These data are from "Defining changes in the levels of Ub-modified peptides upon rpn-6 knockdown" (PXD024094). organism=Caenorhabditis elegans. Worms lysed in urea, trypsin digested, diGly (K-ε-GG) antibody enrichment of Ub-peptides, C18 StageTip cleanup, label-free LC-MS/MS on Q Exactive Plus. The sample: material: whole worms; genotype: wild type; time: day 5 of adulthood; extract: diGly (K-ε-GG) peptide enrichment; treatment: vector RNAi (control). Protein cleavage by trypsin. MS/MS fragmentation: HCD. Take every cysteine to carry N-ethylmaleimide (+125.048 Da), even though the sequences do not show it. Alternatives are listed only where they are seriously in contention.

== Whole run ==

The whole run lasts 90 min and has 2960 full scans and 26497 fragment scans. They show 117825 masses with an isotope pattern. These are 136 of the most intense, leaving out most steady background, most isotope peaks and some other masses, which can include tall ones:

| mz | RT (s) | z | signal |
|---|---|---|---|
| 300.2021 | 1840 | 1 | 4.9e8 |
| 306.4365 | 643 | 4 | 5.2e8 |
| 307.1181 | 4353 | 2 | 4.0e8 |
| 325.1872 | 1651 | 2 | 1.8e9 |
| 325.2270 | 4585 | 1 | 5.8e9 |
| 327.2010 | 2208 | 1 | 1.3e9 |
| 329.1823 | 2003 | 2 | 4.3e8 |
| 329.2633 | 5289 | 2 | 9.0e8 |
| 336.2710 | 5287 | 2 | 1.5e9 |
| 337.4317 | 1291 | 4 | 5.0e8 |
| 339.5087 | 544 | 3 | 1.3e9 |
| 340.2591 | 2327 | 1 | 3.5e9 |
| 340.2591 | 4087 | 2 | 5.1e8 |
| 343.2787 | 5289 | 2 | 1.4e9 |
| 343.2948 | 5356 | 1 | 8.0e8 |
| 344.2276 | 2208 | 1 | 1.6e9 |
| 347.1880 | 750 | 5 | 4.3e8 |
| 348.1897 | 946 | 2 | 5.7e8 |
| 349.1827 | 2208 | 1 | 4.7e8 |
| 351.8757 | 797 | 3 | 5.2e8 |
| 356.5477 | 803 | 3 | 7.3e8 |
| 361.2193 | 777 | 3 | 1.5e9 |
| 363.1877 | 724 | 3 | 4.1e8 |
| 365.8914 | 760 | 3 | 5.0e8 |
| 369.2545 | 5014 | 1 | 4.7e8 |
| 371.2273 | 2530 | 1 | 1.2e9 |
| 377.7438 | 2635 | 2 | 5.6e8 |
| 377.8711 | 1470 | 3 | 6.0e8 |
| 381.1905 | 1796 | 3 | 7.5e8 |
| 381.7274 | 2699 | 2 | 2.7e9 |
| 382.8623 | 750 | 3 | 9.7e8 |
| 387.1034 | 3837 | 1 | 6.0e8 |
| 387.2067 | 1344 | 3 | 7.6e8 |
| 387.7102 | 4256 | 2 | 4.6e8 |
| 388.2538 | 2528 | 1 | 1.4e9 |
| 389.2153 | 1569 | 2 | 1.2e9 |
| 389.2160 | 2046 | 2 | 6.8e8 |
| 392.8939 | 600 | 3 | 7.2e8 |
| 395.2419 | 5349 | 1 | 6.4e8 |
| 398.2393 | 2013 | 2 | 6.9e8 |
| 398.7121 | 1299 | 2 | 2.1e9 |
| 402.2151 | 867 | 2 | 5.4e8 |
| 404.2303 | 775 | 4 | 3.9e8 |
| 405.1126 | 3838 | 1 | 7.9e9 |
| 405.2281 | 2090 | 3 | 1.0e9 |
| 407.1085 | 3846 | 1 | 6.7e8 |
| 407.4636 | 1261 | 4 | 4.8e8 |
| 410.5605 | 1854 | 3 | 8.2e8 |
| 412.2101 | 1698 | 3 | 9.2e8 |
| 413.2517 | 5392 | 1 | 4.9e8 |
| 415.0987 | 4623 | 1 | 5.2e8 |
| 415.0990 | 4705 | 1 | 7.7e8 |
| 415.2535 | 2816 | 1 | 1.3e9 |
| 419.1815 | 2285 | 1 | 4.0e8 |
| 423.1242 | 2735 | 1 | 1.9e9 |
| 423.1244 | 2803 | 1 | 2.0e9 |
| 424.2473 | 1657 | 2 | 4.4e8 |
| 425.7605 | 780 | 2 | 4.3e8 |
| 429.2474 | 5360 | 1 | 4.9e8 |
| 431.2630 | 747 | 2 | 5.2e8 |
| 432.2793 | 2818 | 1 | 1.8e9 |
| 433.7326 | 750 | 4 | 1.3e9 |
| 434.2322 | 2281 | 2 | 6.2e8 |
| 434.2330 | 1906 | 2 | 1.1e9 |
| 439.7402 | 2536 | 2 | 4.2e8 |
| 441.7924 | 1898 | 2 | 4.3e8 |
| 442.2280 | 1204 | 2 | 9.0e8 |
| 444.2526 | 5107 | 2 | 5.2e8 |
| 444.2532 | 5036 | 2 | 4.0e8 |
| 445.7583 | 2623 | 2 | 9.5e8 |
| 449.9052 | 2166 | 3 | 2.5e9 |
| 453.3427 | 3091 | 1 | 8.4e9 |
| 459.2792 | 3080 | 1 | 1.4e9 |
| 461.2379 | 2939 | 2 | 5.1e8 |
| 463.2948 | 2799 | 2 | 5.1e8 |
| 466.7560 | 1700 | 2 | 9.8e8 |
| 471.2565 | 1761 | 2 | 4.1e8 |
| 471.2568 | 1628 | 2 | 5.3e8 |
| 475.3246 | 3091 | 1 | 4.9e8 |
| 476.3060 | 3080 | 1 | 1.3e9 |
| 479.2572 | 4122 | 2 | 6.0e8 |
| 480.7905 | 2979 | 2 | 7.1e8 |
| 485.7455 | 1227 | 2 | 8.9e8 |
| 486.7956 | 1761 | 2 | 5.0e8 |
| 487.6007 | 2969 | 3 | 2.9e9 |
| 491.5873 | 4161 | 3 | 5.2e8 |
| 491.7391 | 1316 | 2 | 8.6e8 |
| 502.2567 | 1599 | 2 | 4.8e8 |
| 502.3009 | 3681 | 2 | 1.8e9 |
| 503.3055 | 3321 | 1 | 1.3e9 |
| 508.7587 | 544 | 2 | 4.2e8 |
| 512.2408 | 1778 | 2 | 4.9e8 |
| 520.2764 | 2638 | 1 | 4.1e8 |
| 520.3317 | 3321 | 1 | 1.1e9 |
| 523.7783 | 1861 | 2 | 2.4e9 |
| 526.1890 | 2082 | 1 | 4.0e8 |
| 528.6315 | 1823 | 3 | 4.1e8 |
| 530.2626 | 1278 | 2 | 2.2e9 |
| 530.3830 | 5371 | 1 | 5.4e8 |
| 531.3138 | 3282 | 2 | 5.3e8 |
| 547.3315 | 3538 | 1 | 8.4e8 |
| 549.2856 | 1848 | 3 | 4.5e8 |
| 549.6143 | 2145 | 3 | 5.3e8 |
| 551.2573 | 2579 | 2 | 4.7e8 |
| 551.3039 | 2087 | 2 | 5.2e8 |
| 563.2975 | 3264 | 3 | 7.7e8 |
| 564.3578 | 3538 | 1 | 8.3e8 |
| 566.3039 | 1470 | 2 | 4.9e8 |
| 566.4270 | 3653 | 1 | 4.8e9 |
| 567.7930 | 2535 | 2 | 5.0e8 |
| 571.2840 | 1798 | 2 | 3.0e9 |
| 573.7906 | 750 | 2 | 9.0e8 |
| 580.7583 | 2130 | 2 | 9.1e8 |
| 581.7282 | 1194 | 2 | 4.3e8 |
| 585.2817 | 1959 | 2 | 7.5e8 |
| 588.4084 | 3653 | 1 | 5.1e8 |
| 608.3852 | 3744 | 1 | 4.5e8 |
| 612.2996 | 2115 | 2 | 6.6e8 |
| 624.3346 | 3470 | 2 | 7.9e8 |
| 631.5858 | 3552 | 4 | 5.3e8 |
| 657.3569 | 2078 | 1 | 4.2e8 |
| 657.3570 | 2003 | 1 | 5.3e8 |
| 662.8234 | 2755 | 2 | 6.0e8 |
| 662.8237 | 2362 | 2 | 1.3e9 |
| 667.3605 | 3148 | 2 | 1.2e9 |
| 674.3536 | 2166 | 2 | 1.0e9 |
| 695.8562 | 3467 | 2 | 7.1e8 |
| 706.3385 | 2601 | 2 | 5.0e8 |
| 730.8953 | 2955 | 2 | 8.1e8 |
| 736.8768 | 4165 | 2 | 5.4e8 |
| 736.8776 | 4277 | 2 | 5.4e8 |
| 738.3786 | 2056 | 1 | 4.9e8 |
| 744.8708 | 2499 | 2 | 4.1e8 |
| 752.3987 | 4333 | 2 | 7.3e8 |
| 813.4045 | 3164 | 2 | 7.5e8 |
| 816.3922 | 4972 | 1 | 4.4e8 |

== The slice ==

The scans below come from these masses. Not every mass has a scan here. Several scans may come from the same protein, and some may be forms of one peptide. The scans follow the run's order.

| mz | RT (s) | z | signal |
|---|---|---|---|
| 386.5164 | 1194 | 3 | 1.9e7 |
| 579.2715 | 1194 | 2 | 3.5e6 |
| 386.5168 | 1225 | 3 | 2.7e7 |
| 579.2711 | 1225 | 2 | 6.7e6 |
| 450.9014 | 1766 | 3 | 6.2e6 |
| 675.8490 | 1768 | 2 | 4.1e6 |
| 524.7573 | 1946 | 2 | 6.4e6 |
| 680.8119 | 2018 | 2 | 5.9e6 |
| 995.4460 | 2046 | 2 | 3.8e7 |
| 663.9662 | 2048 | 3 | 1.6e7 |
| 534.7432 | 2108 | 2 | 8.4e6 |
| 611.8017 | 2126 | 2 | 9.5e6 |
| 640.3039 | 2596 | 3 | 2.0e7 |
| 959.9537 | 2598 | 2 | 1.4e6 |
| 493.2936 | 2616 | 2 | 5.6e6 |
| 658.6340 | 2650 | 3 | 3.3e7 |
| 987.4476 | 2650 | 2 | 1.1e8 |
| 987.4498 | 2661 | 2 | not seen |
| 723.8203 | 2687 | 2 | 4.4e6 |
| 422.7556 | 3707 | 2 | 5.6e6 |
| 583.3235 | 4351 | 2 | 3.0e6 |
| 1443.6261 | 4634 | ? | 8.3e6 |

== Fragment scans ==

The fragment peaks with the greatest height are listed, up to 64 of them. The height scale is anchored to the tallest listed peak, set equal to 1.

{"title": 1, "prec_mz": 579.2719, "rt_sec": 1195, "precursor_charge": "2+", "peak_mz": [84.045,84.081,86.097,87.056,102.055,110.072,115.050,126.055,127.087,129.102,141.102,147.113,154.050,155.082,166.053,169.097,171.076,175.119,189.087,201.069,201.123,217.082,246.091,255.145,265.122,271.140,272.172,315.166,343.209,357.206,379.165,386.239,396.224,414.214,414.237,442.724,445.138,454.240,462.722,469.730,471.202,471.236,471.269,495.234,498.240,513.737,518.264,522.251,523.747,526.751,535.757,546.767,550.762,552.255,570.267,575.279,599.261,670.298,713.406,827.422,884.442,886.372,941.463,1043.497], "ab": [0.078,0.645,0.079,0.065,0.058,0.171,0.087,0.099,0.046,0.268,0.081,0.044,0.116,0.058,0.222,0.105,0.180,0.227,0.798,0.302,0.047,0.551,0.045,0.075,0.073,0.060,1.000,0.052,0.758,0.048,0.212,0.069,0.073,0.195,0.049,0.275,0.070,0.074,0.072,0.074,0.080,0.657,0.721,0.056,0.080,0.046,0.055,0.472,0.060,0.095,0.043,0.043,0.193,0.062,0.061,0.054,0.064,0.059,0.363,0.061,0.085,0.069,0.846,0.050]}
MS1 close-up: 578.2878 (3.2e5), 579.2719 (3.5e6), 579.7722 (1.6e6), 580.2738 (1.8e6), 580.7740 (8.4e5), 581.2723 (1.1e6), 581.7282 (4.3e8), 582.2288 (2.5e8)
Assignments: y1 +R at 175.119 | y2 +P at 272.172 | y3 +A at 343.209 | y4 +Q at 471.269 | y5 +K[GG] at 713.406 | y5(2+) at 357.206 | y6 +C at 941.463 | y6(2+) at 471.236 | y7(2+) +E at 535.757 | b2 +SE at 217.082 | b3 +C at 445.138 | b6 +K[GG]QA at 886.372 | y2-17 at 255.145 | y4-17 at 454.240 | y6-17(2+) at 462.722 | y7-18(2+) at 526.751 | a2 at 189.087 | precursor-18(2+) at 570.267 | internal AP-28 at 141.102 | internal AP at 169.097 | internal CK[GG] at 471.202 | internal CK[GG]Q at 599.261 | internal CK[GG]QA at 670.298 | immonium E-18 at 84.045 | immonium E at 102.055
Candidate sequences: {"SECK[GG]QAPR": 0.99}
Source protein: Ovule protein (C50A2.3, U4PRX0)

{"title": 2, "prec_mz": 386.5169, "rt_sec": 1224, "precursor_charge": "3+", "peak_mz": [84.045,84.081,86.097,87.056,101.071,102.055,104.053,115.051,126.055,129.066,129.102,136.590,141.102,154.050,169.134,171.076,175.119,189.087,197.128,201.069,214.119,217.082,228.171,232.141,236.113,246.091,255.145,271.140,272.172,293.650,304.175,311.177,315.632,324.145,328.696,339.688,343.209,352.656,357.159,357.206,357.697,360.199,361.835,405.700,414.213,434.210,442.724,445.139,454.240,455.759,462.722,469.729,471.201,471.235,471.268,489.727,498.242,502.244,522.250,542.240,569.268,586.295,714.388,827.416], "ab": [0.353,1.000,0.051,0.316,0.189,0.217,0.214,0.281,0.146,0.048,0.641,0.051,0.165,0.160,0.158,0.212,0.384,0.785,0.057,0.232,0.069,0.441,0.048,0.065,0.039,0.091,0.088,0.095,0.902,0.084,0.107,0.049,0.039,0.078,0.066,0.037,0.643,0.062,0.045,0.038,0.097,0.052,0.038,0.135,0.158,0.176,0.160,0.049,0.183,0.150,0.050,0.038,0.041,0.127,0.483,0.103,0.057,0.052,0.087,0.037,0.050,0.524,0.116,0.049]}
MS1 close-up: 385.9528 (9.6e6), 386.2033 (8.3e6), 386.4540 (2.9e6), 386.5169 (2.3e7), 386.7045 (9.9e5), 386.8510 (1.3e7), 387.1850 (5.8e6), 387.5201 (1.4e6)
The same neutral mass as scan 1, in a different charge state and at about the same time. Shared peaks include that scan's b2, b3, y1, y2, y3, y4, y5(2+) and y6(2+).
Assignments: y1 +R at 175.119 | y2 +P at 272.172 | y2(2+) at 136.590 | y3 +A at 343.209 | y4 +Q at 471.268 | y5(2+) +K[GG] at 357.206 | y6(2+) +C at 471.235 | b2 +SE at 217.082 | b3 +C at 445.139 | y2-17 at 255.145 | y4-17 at 454.240 | y6-17(2+) at 462.722 | a2 at 189.087 | immonium E-18 at 84.045 | immonium Q at 101.071 | immonium E at 102.055
Candidate sequences: {"SECK[GG]QAPR": 0.99}
Source protein: Ovule protein (C50A2.3, U4PRX0)

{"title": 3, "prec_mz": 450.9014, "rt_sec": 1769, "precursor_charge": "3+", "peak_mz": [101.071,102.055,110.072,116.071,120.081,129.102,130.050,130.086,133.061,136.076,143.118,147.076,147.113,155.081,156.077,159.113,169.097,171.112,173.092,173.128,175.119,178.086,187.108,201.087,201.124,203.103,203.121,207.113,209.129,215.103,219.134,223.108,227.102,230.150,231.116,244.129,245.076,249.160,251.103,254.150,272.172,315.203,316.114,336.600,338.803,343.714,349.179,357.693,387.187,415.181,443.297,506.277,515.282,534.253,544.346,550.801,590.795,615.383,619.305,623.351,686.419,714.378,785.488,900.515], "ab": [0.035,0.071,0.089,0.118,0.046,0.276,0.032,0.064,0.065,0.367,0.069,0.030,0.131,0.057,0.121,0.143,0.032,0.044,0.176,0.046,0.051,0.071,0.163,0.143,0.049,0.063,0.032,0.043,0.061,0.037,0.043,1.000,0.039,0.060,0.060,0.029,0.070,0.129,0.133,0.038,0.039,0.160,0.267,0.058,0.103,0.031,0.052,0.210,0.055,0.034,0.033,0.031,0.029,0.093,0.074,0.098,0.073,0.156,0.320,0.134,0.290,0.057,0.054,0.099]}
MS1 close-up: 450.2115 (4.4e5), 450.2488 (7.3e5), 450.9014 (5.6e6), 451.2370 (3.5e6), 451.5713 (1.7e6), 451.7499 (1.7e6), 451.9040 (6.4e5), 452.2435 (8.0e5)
Assignments: y1 +K at 147.113 | y3 +PA at 315.203 | y4 +K at 443.297 | y5 +T at 544.346 | y6 +A at 615.383 | y7 +A at 686.419 | y7(2+) at 343.714 | y8 +V at 785.488 | y9 +D at 900.515 | y10(2+) +E at 515.282 | y11(2+) +A at 550.801 | b2 +SY at 251.103 | y1-18 at 129.102 | y1-17 at 130.086 | y2-17 at 201.124 | y10-18(2+) at 506.277 | a2 at 223.108 | internal VA-28 at 143.118 | internal AT-18 at 155.081 | internal PA at 169.097 | internal VA at 171.112 | internal AT at 173.092 | internal DV-28 at 187.108 | internal AE at 201.087 | internal DV at 215.103 | internal TK at 230.150 | internal AAT at 244.129 | internal ED at 245.076 | internal AED at 316.114 | internal AEDV at 415.181 | immonium E at 102.055 | immonium Y at 136.076
Candidate sequences: {"SYAEDVAATKPAK": 0.99}
Source protein: HMG (hmg-11, G5EEL9)

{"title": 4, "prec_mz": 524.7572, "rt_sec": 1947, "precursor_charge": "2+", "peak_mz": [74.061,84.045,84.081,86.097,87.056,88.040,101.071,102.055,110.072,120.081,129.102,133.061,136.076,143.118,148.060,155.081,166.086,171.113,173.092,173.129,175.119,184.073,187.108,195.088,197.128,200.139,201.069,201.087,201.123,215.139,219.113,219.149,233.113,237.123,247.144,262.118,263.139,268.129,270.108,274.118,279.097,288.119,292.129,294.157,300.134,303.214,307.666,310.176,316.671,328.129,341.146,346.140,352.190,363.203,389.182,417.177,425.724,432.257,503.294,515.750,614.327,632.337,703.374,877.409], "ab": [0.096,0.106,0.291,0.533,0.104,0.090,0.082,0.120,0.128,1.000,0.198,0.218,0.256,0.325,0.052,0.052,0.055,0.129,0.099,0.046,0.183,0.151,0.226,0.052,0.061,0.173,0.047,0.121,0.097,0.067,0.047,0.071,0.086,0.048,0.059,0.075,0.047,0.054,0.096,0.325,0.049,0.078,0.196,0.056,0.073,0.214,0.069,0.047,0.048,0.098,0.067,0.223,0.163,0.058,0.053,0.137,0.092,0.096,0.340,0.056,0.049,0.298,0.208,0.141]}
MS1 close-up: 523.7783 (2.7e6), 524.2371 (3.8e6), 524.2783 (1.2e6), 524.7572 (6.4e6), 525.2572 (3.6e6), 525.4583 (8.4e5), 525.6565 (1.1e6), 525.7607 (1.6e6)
Assignments: y1 +R at 175.119 | y2 +K at 303.214 | y3 +E at 432.257 | y4 +A at 503.294 | y5 +E at 632.337 | y5(2+) at 316.671 | y6 +A at 703.374 | y6(2+) at 352.190 | y7(2+) +F at 425.724 | b3 +[Gln->pyro-Glu]-QSF at 346.140 | b4 +A at 417.177 | y5-18 at 614.327 | y5-18(2+) at 307.666 | b3-18 at 328.129 | a1 at 84.045 | a4 at 389.182 | precursor-18(2+) at 515.750 | immonium K-17 at 84.081 | immonium Q at 101.071 | immonium E at 102.055 | immonium F at 120.081
Candidate sequences: {"[Gln->pyro-Glu]-QSFAEAEKR": 0.99}
Source protein: C-type lectin domain-containing protein (clec-266, H2KZ07)

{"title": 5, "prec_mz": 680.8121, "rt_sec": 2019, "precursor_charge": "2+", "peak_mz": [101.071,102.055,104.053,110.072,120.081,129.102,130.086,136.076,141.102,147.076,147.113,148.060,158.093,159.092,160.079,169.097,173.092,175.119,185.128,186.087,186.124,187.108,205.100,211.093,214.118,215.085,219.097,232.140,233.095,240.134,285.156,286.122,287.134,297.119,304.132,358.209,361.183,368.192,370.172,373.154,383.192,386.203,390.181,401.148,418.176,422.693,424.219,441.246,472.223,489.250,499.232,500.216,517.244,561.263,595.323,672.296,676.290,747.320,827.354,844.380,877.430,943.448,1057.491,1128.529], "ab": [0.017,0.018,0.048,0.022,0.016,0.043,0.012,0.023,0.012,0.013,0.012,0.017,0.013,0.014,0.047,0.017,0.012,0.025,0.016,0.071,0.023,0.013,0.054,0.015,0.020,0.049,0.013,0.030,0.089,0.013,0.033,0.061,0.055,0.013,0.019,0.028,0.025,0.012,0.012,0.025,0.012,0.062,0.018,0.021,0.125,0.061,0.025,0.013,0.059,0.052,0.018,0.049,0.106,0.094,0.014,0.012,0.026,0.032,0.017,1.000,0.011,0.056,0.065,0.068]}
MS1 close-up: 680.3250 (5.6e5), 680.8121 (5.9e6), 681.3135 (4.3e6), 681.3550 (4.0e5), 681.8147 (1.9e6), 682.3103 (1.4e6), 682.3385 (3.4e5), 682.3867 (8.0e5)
Assignments: y1 +R at 175.119 | y2 +G at 232.140 | y3 +E at 361.183 | y5 +AE at 561.263 | y6 +D at 676.290 | y7 +A at 747.320 | y8 +P at 844.380 | y8(2+) at 422.693 | y9 +V at 943.448 | y9(2+) at 472.223 | y10 +N at 1057.491 | y11 +A at 1128.529 | b2 +MT at 233.095 | b3 +A at 304.132 | b4 +N at 418.176 | b5 +V at 517.244 | y1-17 at 158.093 | y8-17 at 827.354 | b2-18 at 215.085 | b3-18 at 286.122 | b4-17 at 401.148 | b5-18 at 499.232 | b5-17 at 500.216 | a2 at 205.100 | a4 at 390.181 | a5 at 489.250 | precursor-17(2+) at 672.296 | internal PA-28 at 141.102 | internal PA at 169.097 | internal TA at 173.092 | internal AN at 186.087 | internal NV-28 at 186.124 | internal NV at 214.118 | internal ANV at 285.156 | internal TAN at 287.134 | internal VPAD at 383.192 | internal TANV at 386.203 | immonium E at 102.055 | immonium M at 104.053
Candidate sequences: {"MTANVPADAEEGR": 0.99}
Source protein: Plasma membrane proteolipid 3 (CELE_T23B3.2, P91491)

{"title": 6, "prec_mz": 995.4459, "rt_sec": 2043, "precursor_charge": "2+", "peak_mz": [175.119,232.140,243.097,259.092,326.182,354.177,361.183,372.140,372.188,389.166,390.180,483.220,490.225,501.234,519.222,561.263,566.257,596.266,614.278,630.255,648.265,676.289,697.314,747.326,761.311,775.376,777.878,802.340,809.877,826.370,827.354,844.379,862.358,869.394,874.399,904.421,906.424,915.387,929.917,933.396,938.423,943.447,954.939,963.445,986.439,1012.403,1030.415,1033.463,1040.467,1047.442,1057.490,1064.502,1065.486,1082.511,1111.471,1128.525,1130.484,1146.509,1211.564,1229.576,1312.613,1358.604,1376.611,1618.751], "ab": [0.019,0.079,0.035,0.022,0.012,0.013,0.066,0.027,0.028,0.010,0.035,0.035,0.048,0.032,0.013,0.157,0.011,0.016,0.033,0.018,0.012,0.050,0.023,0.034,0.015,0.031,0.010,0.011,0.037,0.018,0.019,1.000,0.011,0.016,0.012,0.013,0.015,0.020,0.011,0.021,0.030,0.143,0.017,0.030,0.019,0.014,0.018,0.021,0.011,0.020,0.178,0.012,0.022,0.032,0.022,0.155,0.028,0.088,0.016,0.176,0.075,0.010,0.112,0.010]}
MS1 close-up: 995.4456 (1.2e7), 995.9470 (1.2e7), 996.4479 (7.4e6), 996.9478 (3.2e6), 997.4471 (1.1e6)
Compared with scan 5, this peptide measures about 629.27 Da heavier. The peaks in common include that scan's y3, y5, y6, y7, y8, y9, y10 and y11. Shifted by that mass: that scan's b2 to 862.358 (b6 here), b3 to 933.396 (b7 here), b4 to 1047.442 (b8 here), b5 to 1146.509 (b9 here).
Assignments: y1 +R at 175.119 | y2 +G at 232.140 | y3 +E at 361.183 | y4 +E at 490.225 | y5 +A at 561.263 | y6 +D at 676.289 | y7 +A at 747.326 | y8 +P at 844.379 | y9 +V at 943.447 | y10 +N at 1057.490 | y11 +A at 1128.525 | y12 +T at 1229.576 | y13 +M[Oxidation] at 1376.611 | y14 +K[GG] at 1618.751 | y14(2+) at 809.877 | y15(2+) +E at 874.399 | b2 +[Acetyl]-AE at 243.097 | b3 +E at 372.140 | b4 +K[GG] at 614.278 | b5 +M[Oxidation] at 761.311 | b6 +T at 862.358 | b7 +A at 933.396 | b8 +N at 1047.442 | b9 +V at 1146.509 | y8-18 at 826.370 | y8-17 at 827.354 | y10-17 at 1040.467 | y12-18 at 1211.564 | y13-64 at 1312.613 | y13-18 at 1358.604 | y14-64(2+) at 777.878 | y16-18(2+) at 929.917 | b4-18 at 596.266 | b5-64 at 697.314 | b7-64 at 869.394 | b7-18 at 915.387 | b8-17 at 1030.415 | b9-64 at 1082.511 | precursor-64(2+) at 963.445 | precursor-18(2+) at 986.439 | internal EE at 259.092 | internal EK[GG]-18 at 354.177 | internal EK[GG] at 372.188 | internal K[GG]M[Oxidation] at 390.180 | internal EK[GG]M[Oxidation] at 519.222 | internal EEK[GG]M[Oxidation] at 648.265
Candidate sequences: {"[Acetyl]-AEEK[GG]M[Oxidation]TANVPADAEEGR": 0.99}
Source protein: Plasma membrane proteolipid 3 (CELE_T23B3.2, P91491)

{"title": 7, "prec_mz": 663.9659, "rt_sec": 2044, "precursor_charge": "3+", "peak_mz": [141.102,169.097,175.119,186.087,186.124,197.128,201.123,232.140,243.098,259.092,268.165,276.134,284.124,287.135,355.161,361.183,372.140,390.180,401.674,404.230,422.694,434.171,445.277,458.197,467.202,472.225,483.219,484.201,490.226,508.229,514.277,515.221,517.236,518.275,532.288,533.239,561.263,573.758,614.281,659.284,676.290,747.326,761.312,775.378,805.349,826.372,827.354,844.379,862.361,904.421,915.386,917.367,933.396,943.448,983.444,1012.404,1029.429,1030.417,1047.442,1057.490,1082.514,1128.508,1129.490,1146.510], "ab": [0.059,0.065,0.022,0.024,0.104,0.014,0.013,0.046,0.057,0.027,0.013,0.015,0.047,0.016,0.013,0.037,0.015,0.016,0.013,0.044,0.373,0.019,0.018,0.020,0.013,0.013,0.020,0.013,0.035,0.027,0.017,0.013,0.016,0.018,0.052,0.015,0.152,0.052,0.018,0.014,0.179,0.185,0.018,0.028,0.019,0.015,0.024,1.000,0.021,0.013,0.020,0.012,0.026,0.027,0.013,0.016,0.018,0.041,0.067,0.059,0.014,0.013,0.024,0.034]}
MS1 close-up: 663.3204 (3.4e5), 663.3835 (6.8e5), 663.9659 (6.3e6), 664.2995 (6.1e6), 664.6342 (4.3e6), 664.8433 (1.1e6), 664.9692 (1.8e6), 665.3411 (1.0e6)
The same neutral mass as scan 6, at another charge and at about the same time. Recurring here: scan 6's y3, y4, y5, y6, y7, y8, y9 and y10.
Assignments: y1 +R at 175.119 | y2 +G at 232.140 | y3 +E at 361.183 | y4 +E at 490.226 | y5 +A at 561.263 | y6 +D at 676.290 | y7 +A at 747.326 | y8 +P at 844.379 | y8(2+) at 422.694 | y9 +V at 943.448 | y9(2+) at 472.225 | y10 +N at 1057.490 | b2 +[Acetyl]-AE at 243.098 | b3 +E at 372.140 | b4 +K[GG] at 614.281 | b5 +M[Oxidation] at 761.312 | b6 +T at 862.361 | b7 +A at 933.396 | b7(2+) at 467.202 | b8 +N at 1047.442 | b9 +V at 1146.510 | b9(2+) at 573.758 | y8-18 at 826.372 | y8-17 at 827.354 | b7-18 at 915.386 | b7-18(2+) at 458.197 | b8-64 at 983.444 | b8-18 at 1029.429 | b8-17 at 1030.417 | b8-18(2+) at 515.221 | b9-64 at 1082.514 | b9-17 at 1129.490 | internal PA-28 at 141.102 | internal PA at 169.097 | internal AN at 186.087 | internal VP at 197.128 | internal EE at 259.092 | internal VPA at 268.165 | internal PAD at 284.124 | internal TAN at 287.135 | internal PADA at 355.161 | internal K[GG]M[Oxidation] at 390.180 | internal M[Oxidation]TAN at 434.171 | internal PADAE at 484.201
Candidate sequences: {"[Acetyl]-AEEK[GG]M[Oxidation]TANVPADAEEGR": 0.99}
Source protein: Plasma membrane proteolipid 3 (CELE_T23B3.2, P91491)

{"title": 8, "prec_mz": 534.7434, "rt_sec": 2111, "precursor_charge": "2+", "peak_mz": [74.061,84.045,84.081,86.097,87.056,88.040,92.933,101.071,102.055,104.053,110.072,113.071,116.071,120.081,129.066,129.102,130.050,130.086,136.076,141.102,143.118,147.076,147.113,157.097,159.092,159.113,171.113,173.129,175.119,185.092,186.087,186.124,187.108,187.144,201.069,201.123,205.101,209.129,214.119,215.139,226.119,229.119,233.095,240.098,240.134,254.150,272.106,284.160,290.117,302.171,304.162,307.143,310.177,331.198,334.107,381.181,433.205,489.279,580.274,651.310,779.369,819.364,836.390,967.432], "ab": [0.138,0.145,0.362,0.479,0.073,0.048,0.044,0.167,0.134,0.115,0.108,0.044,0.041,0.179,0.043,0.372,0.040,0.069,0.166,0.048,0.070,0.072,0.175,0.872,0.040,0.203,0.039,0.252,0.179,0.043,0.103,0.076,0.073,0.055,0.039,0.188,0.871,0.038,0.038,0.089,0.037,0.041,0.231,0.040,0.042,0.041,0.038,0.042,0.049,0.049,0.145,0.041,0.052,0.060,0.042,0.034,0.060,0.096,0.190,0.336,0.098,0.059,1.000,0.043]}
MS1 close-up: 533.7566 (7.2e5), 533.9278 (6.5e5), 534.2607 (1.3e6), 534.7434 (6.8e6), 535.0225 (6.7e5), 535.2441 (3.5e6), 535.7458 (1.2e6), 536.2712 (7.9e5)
Assignments: y1 +R at 175.119 | y2 +E at 304.162 | y3 +E at 433.205 | y4 +F at 580.274 | y5 +A at 651.310 | y6 +Q at 779.369 | y7 +G at 836.390 | y8 +M at 967.432 | b2 +TM at 233.095 | b3 +G at 290.117 | y6-18(2+) at 381.181 | y7-17 at 819.364 | b3-18 at 272.106 | a1 at 74.061 | a2 at 205.101 | internal GQ at 186.087 | immonium E-18 at 84.045 | immonium Q at 101.071 | immonium E at 102.055 | immonium M at 104.053 | immonium F at 120.081
Candidate sequences: {"TMGQAFEER": 0.99}
Source protein: Troponin C, isoform 2 (tnc-2, Q09665)

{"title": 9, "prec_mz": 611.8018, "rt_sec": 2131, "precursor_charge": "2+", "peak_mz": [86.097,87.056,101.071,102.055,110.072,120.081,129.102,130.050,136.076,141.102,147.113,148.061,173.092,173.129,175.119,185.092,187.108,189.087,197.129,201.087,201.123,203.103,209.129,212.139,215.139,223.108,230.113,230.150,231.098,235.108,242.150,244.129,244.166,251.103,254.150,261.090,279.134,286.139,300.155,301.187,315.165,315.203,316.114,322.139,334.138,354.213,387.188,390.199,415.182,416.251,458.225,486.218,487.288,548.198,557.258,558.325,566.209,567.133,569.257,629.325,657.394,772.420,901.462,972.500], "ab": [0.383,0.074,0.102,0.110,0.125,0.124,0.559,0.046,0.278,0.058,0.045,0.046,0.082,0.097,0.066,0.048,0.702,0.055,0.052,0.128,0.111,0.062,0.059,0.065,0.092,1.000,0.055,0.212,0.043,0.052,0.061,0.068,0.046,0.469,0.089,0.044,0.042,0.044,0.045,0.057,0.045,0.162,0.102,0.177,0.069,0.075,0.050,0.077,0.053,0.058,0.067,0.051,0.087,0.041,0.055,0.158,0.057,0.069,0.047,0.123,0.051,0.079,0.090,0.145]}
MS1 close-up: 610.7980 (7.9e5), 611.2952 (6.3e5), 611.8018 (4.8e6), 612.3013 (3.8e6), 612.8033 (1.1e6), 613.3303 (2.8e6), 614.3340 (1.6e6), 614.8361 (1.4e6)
Relative to scan 3, this peptide measures about 128.09 Da lighter. The peaks in common include scan 3's b2. Moved by the same mass: scan 3's y3 to 187.108 (y2 here), y4 to 315.203 (y3 here), y5 to 416.251 (y4 here), y6 to 487.288 (y5 here), y7 to 558.325 (y6 here).
Assignments: y2 +PA at 187.108 | y3 +K at 315.203 | y4 +T at 416.251 | y5 +A at 487.288 | y6 +A at 558.325 | y7 +V at 657.394 | y8 +D at 772.420 | y9 +E at 901.462 | y10 +A at 972.500 | b2 +SY at 251.103 | b3 +A at 322.139 | b5 +ED at 566.209 | b5-18 at 548.198 | a2 at 223.108 | internal AT at 173.092 | internal AE at 201.087 | internal TK-18 at 212.139 | internal TK at 230.150 | internal YA at 235.108 | internal VAA at 242.150 | internal AAT at 244.129 | internal DVA at 286.139 | internal ATK at 301.187 | internal AED at 316.114 | internal AEDV at 415.182 | immonium E at 102.055 | immonium Y at 136.076
Candidate sequences: {"SYAEDVAATKPA": 0.99}
Source protein: HMG (hmg-11, G5EEL9)

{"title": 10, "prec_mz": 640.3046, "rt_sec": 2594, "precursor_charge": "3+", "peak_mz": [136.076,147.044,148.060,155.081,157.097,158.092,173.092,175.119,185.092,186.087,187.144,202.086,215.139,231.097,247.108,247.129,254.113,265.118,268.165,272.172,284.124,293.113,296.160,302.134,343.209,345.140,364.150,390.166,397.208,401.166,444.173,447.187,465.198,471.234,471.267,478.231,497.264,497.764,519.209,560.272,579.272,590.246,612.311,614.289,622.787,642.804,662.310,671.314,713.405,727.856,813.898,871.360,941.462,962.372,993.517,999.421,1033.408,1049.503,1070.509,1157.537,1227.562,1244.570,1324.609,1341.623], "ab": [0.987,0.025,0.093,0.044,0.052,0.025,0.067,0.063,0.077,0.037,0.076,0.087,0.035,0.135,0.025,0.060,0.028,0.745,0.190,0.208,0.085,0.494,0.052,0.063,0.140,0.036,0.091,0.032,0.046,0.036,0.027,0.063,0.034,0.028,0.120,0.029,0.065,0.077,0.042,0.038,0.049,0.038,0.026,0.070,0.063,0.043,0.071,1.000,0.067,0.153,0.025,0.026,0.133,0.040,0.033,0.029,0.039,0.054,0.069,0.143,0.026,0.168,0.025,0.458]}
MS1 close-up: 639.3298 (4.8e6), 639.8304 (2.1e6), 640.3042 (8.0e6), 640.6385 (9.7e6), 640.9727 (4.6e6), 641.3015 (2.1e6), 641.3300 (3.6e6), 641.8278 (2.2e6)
Compared with scan 1, this peptide measures about 761.36 Da heavier. The peaks in common include that scan's y1, y2, y3, y4, y5, y6 and y6(2+).
Assignments: y1 +R at 175.119 | y2 +P at 272.172 | y3 +A at 343.209 | y4 +Q at 471.267 | y5 +K[GG] at 713.405 | y6 +C at 941.462 | y6(2+) at 471.234 | y7 +E at 1070.509 | y8 +S at 1157.537 | y8(2+) at 579.272 | y9 +S at 1244.570 | y9(2+) at 622.787 | y10 +P at 1341.623 | y10(2+) at 671.314 | y11(2+) +L at 727.856 | y13(2+) +AT at 813.898 | b2 +YE at 293.113 | b3 +A at 364.150 | b4 +T at 465.198 | y1-17 at 158.092 | y10-18(2+) at 662.310 | b4-18 at 447.187 | b5-18 at 560.272 | a2 at 265.118 | internal AT-18 at 155.081 | internal PS-28 at 157.097 | internal AT at 173.092 | internal PS at 185.092 | internal TL-28 at 187.144 | internal TL at 215.139 | internal EAT-18 at 284.124 | internal EAT at 302.134 | internal PSSE at 401.166 | internal PSSECK[GG] at 871.360 | immonium Y at 136.076
Candidate sequences: {"YEATLPSSECK[GG]QAPR": 0.99}
Source protein: Ovule protein (C50A2.3, U4PRX0)

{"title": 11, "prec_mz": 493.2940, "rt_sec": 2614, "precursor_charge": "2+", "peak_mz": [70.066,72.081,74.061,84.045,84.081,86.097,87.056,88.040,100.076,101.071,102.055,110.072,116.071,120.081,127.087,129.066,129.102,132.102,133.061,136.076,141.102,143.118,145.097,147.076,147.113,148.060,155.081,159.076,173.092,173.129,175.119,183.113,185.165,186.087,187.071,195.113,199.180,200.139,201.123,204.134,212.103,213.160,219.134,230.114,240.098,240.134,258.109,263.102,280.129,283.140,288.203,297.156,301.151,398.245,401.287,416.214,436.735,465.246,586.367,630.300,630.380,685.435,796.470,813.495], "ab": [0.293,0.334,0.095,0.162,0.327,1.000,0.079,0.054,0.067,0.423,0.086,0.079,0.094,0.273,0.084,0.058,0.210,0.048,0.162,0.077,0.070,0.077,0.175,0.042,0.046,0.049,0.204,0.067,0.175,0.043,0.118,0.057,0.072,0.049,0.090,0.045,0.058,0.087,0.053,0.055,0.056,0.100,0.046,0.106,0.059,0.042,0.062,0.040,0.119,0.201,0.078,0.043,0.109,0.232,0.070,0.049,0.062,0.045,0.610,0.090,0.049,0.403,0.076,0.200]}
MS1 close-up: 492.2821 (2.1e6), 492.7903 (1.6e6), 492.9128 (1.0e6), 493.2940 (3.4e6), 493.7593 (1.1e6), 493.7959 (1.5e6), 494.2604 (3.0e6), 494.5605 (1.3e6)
Assignments: y1 +R at 175.119 | y2 +L at 288.203 | y3 +I at 401.287 | y5 +GQ at 586.367 | y6 +V at 685.435 | y7 +Q at 813.495 | b2 +AT at 173.092 | b3 +Q at 301.151 | y7-17 at 796.470 | b2-18 at 155.081 | b3-18 at 283.140 | a2 at 145.097 | internal GQ at 186.087 | internal TQ-18 at 212.103 | internal TQ at 230.114 | immonium V at 72.081 | immonium T at 74.061 | immonium Q-17 at 84.045 | immonium L/I at 86.097 | immonium Q at 101.071
Candidate sequences: {"ATQVGQILR": 0.98}
Source protein: Troponin C, isoform 2 (tnc-2, Q09665)

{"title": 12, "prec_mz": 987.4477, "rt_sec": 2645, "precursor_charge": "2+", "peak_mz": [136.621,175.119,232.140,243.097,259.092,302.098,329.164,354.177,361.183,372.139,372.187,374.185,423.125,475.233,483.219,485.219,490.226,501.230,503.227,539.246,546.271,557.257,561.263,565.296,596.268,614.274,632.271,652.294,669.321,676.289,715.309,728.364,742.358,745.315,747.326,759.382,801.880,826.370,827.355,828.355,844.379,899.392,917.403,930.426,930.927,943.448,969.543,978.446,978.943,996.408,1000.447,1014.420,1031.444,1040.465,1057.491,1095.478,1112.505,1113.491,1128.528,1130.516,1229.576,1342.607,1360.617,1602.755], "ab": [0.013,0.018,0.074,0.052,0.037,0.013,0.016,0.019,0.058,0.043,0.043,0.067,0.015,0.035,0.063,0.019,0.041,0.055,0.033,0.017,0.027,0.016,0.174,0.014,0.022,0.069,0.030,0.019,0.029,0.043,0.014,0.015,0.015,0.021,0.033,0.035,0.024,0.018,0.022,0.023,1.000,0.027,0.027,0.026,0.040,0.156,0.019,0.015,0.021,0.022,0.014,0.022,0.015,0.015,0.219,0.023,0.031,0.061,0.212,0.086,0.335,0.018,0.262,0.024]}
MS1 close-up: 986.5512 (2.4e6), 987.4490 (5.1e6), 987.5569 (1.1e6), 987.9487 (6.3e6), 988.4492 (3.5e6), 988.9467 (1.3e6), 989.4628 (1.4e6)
Relative to scan 7, this peptide measures about 16.00 Da lighter. The peaks in common include that scan's y3, y4, y5, y6, y7, y8, y9 and y10. Shifted by that mass: that scan's b5 to 745.315, b7 to 917.403, b8 to 1031.444, b9 to 1130.516.
Assignments: y1 +R at 175.119 | y2 +G at 232.140 | y3 +E at 361.183 | y4 +E at 490.226 | y5 +A at 561.263 | y6 +D at 676.289 | y7 +A at 747.326 | y8 +P at 844.379 | y9 +V at 943.448 | y10 +N at 1057.491 | y11 +A at 1128.528 | y12 +T at 1229.576 | y13 +M at 1360.617 | y14 +K[GG] at 1602.755 | y14(2+) at 801.880 | y16(2+) +EE at 930.927 | b2 +[Acetyl]-AE at 243.097 | b3 +E at 372.139 | b4 +K[GG] at 614.274 | b5 +M at 745.315 | b7 +TA at 917.403 | b8 +N at 1031.444 | b9 +V at 1130.516 | y8-18 at 826.370 | y8-17 at 827.355 | y10-17 at 1040.465 | y13-18 at 1342.607 | b4-18 at 596.268 | b6-18 at 828.355 | b7-18 at 899.392 | b8-17 at 1014.420 | b9-18 at 1112.505 | b9-17 at 1113.491 | precursor-18(2+) at 978.446 | precursor-17(2+) at 978.943 | internal EE at 259.092 | internal EK[GG]-18 at 354.177 | internal EK[GG] at 372.187 | internal K[GG]M at 374.185 | internal K[GG]MT at 475.233 | internal EEK[GG]-18 at 483.219 | internal EK[GG]M-18 at 485.219 | internal EEK[GG] at 501.230 | internal EK[GG]M at 503.227 | internal K[GG]MTA at 546.271 | internal EEK[GG]M at 632.271
Candidate sequences: {"[Acetyl]-AEEK[GG]MTANVPADAEEGR": 0.99}
Source protein: Plasma membrane proteolipid 3 (CELE_T23B3.2, P91491)

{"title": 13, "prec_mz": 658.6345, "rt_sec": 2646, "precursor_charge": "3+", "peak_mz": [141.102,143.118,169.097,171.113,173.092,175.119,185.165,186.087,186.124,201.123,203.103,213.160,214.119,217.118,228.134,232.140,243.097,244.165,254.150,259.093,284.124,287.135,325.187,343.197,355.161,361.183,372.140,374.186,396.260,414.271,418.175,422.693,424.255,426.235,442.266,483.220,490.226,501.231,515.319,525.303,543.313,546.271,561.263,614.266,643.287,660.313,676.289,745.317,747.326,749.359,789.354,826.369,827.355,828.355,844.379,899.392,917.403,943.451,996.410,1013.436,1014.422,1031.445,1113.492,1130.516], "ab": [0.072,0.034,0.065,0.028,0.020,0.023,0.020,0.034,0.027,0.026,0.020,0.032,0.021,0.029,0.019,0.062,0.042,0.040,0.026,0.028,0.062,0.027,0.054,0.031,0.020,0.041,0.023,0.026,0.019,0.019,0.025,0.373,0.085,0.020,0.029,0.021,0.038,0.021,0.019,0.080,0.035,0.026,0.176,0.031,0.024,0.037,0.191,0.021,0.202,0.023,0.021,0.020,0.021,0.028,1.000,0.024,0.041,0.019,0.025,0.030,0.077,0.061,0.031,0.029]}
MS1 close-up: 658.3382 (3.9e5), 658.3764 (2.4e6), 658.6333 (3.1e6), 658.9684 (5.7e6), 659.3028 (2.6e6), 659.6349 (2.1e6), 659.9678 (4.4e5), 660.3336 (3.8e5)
The same neutral mass as scan 12, in a different charge state and at about the same time. Recurring here: that scan's y2, y3, y4, y5, y6, y7, y8 and y9.
Assignments: y1 +R at 175.119 | y2 +G at 232.140 | y3 +E at 361.183 | y4 +E at 490.226 | y5 +A at 561.263 | y6 +D at 676.289 | y7 +A at 747.326 | y8 +P at 844.379 | y8(2+) at 422.693 | y9 +V at 943.451 | b2 +[Acetyl]-AE at 243.097 | b3 +E at 372.140 | b5 +K[GG]M at 745.317 | b7 +TA at 917.403 | b8 +N at 1031.445 | b9 +V at 1130.516 | y8-18 at 826.369 | y8-17 at 827.355 | b6-18 at 828.355 | b7-18 at 899.392 | b8-18 at 1013.436 | b8-17 at 1014.422 | b9-17 at 1113.492 | internal PA-28 at 141.102 | internal PA at 169.097 | internal TA at 173.092 | internal AN at 186.087 | internal NV-28 at 186.124 | internal NV at 214.119 | internal EE at 259.093 | internal PAD at 284.124 | internal TAN at 287.135 | internal PADA at 355.161 | internal K[GG]M at 374.186 | internal MTAN at 418.175 | internal EEK[GG]-18 at 483.220 | internal EEK[GG] at 501.231 | internal K[GG]MTA at 546.271
Candidate sequences: {"[Acetyl]-AEEK[GG]MTANVPADAEEGR": 0.99}
Source protein: Plasma membrane proteolipid 3 (CELE_T23B3.2, P91491)

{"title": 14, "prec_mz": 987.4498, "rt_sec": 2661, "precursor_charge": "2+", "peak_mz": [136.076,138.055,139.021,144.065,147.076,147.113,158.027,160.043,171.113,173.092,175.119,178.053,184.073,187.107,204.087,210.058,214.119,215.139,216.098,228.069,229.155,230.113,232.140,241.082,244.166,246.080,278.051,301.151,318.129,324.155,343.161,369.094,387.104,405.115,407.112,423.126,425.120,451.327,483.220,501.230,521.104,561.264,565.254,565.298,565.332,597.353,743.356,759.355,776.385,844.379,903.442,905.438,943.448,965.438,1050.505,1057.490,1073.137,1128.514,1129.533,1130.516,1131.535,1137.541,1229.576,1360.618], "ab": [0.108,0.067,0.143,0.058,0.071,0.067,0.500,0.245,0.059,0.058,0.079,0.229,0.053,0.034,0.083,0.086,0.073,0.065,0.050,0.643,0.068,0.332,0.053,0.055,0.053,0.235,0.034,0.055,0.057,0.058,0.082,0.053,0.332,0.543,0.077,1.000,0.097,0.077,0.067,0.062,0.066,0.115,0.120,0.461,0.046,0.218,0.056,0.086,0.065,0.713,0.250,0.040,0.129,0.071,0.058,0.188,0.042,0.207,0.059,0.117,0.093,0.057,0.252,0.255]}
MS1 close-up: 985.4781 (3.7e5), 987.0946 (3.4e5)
Same neutral mass as scan 13, in a different charge state and at about the same time. The peaks in common include scan 13's b9, y1, y2, y5, y8 and y9.
Assignments: y1 +R at 175.119 | y2 +G at 232.140 | y5 +AEE at 561.264 | y8 +PAD at 844.379 | y9 +V at 943.448 | y10 +N at 1057.490 | y12 +TA at 1229.576 | y13 +M at 1360.618 | b9 at 1130.516 | internal EEK[GG]-18 at 483.220 | internal EEK[GG] at 501.230
Candidate sequences: {"[Acetyl]-AEEK[GG]MTANVPADAEEGR": 0.99}
Source protein: Plasma membrane proteolipid 3 (CELE_T23B3.2, P91491)

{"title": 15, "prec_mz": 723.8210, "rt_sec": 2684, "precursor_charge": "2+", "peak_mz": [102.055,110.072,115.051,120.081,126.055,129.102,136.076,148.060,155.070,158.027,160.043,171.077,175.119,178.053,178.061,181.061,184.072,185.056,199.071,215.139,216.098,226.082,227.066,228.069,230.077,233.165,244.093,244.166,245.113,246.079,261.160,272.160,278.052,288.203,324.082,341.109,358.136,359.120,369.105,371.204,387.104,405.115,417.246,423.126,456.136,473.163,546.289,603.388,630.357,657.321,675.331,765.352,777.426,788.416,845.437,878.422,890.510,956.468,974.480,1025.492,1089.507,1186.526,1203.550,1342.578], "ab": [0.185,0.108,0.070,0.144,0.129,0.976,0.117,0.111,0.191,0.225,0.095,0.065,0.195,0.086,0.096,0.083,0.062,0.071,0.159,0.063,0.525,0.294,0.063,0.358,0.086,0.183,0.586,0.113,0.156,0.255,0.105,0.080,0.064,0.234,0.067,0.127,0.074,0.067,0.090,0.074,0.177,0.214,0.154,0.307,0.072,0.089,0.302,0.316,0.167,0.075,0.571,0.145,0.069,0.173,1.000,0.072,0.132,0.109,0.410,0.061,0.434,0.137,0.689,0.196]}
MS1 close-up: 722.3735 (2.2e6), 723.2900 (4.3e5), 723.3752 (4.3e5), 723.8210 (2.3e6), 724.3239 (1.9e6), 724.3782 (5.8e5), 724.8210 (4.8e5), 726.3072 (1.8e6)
Assignments: y1 +R at 175.119 | y2 +L at 288.203 | y3 +E at 417.246 | y4 +E at 546.289 | y5 +E at 675.331 | y6 +L at 788.416 | y7 +G at 845.437 | y8 +E at 974.480 | y9 +D at 1089.507 | y10 +N at 1203.550 | b2 +NE at 244.093 | b3 +N at 358.136 | b4 +D at 473.163 | y5-18 at 657.321 | y8-18 at 956.468 | y10-17 at 1186.526 | b2-18 at 226.082 | b2-17 at 227.066 | b3-17 at 341.109 | b4-17 at 456.136 | a2 at 216.098 | internal ND at 230.077 | internal END at 359.120 | immonium E at 102.055
Candidate sequences: {"NENDEGLEEELR": 0.99}
Source protein: Troponin C, isoform 2 (tnc-2, Q09665)

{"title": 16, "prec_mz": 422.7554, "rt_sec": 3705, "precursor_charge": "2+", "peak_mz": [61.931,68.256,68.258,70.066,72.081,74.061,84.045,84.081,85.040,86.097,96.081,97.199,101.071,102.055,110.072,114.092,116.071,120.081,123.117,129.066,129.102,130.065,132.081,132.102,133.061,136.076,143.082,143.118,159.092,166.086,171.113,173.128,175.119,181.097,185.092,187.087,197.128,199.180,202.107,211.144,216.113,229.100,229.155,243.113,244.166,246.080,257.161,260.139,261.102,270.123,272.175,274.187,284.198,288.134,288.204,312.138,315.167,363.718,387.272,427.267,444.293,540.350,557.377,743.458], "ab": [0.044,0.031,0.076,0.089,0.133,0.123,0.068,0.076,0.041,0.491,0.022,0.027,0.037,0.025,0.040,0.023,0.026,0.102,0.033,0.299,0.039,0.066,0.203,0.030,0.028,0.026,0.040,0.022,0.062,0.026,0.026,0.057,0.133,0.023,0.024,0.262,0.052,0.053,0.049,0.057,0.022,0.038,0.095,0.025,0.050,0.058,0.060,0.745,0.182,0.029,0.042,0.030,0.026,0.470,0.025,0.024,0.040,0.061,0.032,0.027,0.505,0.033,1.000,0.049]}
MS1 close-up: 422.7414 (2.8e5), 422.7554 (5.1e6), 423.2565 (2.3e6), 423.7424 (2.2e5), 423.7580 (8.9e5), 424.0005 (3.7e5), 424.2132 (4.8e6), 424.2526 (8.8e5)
Assignments: y1 +R at 175.119 | y2 +V at 274.187 | y3 +L at 387.272 | y4 +G at 444.293 | y5 +I at 557.377 | y6 +W at 743.458 | b2 +TW at 288.134 | y2-17 at 257.161 | y4-17 at 427.267 | y5-17 at 540.350 | y6-17(2+) at 363.718 | b2-18 at 270.123 | a1 at 74.061 | a2 at 260.139 | internal IG-28 at 143.118 | internal IG at 171.113 | internal IGL at 284.198 | immonium V at 72.081 | immonium L/I at 86.097 | immonium W at 159.092
Candidate sequences: {"TWIGLVR": 0.99}
Source protein: C-type lectin domain-containing protein (clec-266, H2KZ07)

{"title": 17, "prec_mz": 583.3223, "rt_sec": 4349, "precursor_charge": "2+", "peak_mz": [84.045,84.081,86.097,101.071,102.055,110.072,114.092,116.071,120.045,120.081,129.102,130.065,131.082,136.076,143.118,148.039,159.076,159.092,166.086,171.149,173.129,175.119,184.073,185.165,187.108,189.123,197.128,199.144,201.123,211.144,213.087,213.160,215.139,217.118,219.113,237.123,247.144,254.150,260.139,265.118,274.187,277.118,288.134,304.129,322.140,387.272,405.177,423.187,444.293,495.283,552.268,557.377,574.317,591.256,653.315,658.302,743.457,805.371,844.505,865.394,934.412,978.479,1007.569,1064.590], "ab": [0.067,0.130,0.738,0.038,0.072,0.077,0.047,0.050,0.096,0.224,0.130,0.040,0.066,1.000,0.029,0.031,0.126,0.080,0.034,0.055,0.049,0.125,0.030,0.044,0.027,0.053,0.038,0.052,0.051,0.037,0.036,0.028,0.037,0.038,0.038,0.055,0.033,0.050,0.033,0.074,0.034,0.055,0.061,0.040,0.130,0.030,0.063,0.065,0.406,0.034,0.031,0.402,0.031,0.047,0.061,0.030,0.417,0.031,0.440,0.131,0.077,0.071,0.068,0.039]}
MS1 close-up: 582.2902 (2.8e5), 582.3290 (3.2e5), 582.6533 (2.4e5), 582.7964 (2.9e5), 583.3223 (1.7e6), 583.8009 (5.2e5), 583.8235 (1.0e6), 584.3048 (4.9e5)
Relative to scan 16, the neutral mass is about 321.13 Da heavier. Recurring here: that scan's y1, y2, y3, y4, y5 and y6.
Assignments: y1 +R at 175.119 | y2 +V at 274.187 | y3 +L at 387.272 | y4 +G at 444.293 | y5 +I at 557.377 | y6 +W at 743.457 | y7 +T at 844.505 | y8 +Y at 1007.569 | y9 +G at 1064.590 | b2 +TG at 159.076 | b3 +Y at 322.140 | b4 +T at 423.187 | y8-18(2+) at 495.283 | b3-18 at 304.129 | b4-18 at 405.177 | b5-18 at 591.256 | a2 at 131.082 | precursor-18(2+) at 574.317 | internal LV-28 at 185.165 | internal LV at 213.160 | internal YT-28 at 237.123 | internal TW-28 at 260.139 | internal YT at 265.118 | internal TW at 288.134 | immonium L/I at 86.097 | immonium Y at 136.076 | immonium W at 159.092
Candidate sequences: {"TGYTWIGLVR": 0.99}
Source protein: C-type lectin domain-containing protein (clec-266, H2KZ07)

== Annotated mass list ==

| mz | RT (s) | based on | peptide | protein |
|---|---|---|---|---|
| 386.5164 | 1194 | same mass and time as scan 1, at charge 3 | SECK[GG]QAPR | C50A2.3 |
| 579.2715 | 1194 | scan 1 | SECK[GG]QAPR | C50A2.3 |
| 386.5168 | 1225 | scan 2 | SECK[GG]QAPR | C50A2.3 |
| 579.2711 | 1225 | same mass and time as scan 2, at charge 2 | SECK[GG]QAPR | C50A2.3 |
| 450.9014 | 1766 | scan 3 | SYAEDVAATKPAK | hmg-11 |
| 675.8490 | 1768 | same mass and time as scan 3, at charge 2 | SYAEDVAATKPAK | hmg-11 |
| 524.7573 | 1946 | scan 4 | [Gln->pyro-Glu]-QSFAEAEKR | clec-266 |
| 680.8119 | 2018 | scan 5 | MTANVPADAEEGR | Plasma membrane proteolipid 3 (P91491) |
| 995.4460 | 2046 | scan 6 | [Acetyl]-AEEK[GG]M[Oxidation]TANVPADAEEGR | Plasma membrane proteolipid 3 (P91491) |
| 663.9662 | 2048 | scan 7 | [Acetyl]-AEEK[GG]M[Oxidation]TANVPADAEEGR | Plasma membrane proteolipid 3 (P91491) |
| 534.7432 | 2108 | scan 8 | TMGQAFEER | tnc-2 |
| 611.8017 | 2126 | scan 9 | SYAEDVAATKPA | hmg-11 |
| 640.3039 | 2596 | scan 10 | YEATLPSSECK[GG]QAPR | C50A2.3 |
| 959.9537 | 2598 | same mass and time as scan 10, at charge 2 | YEATLPSSECK[GG]QAPR | C50A2.3 |
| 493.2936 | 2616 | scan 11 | ATQVGQILR | tnc-2 |
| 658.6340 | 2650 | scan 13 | [Acetyl]-AEEK[GG]MTANVPADAEEGR | Plasma membrane proteolipid 3 (P91491) |
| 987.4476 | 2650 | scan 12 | [Acetyl]-AEEK[GG]MTANVPADAEEGR | Plasma membrane proteolipid 3 (P91491) |
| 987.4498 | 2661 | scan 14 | [Acetyl]-AEEK[GG]MTANVPADAEEGR | Plasma membrane proteolipid 3 (P91491) |
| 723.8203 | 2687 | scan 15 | NENDEGLEEELR | tnc-2 |
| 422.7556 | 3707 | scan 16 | TWIGLVR | clec-266 |
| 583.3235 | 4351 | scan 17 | TGYTWIGLVR | clec-266 |
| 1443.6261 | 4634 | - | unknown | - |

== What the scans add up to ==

- Scans 1, 2 and 10: 2 peptides of Ovule protein (C50A2.3, U4PRX0). These scans cover residues 182-196 of its 216 residues.
- Scans 3 and 9: 2 peptides of HMG (hmg-11, G5EEL9). These scans cover residues 101-113 of its 137 residues.
- Scans 4, 16 and 17: 3 peptides of C-type lectin domain-containing protein (clec-266, H2KZ07). These scans cover residues 113-121 and 148-157 of its 248 residues.
- Scans 5, 6, 7, 12, 13 and 14: 2 peptides of Plasma membrane proteolipid 3 (CELE_T23B3.2, P91491). These scans cover residues 2-18 of its 92 residues.
- Scans 8, 11 and 15: 3 peptides of Troponin C, isoform 2 (tnc-2, Q09665). These scans cover residues 37-54 and 87-98 of its 160 residues.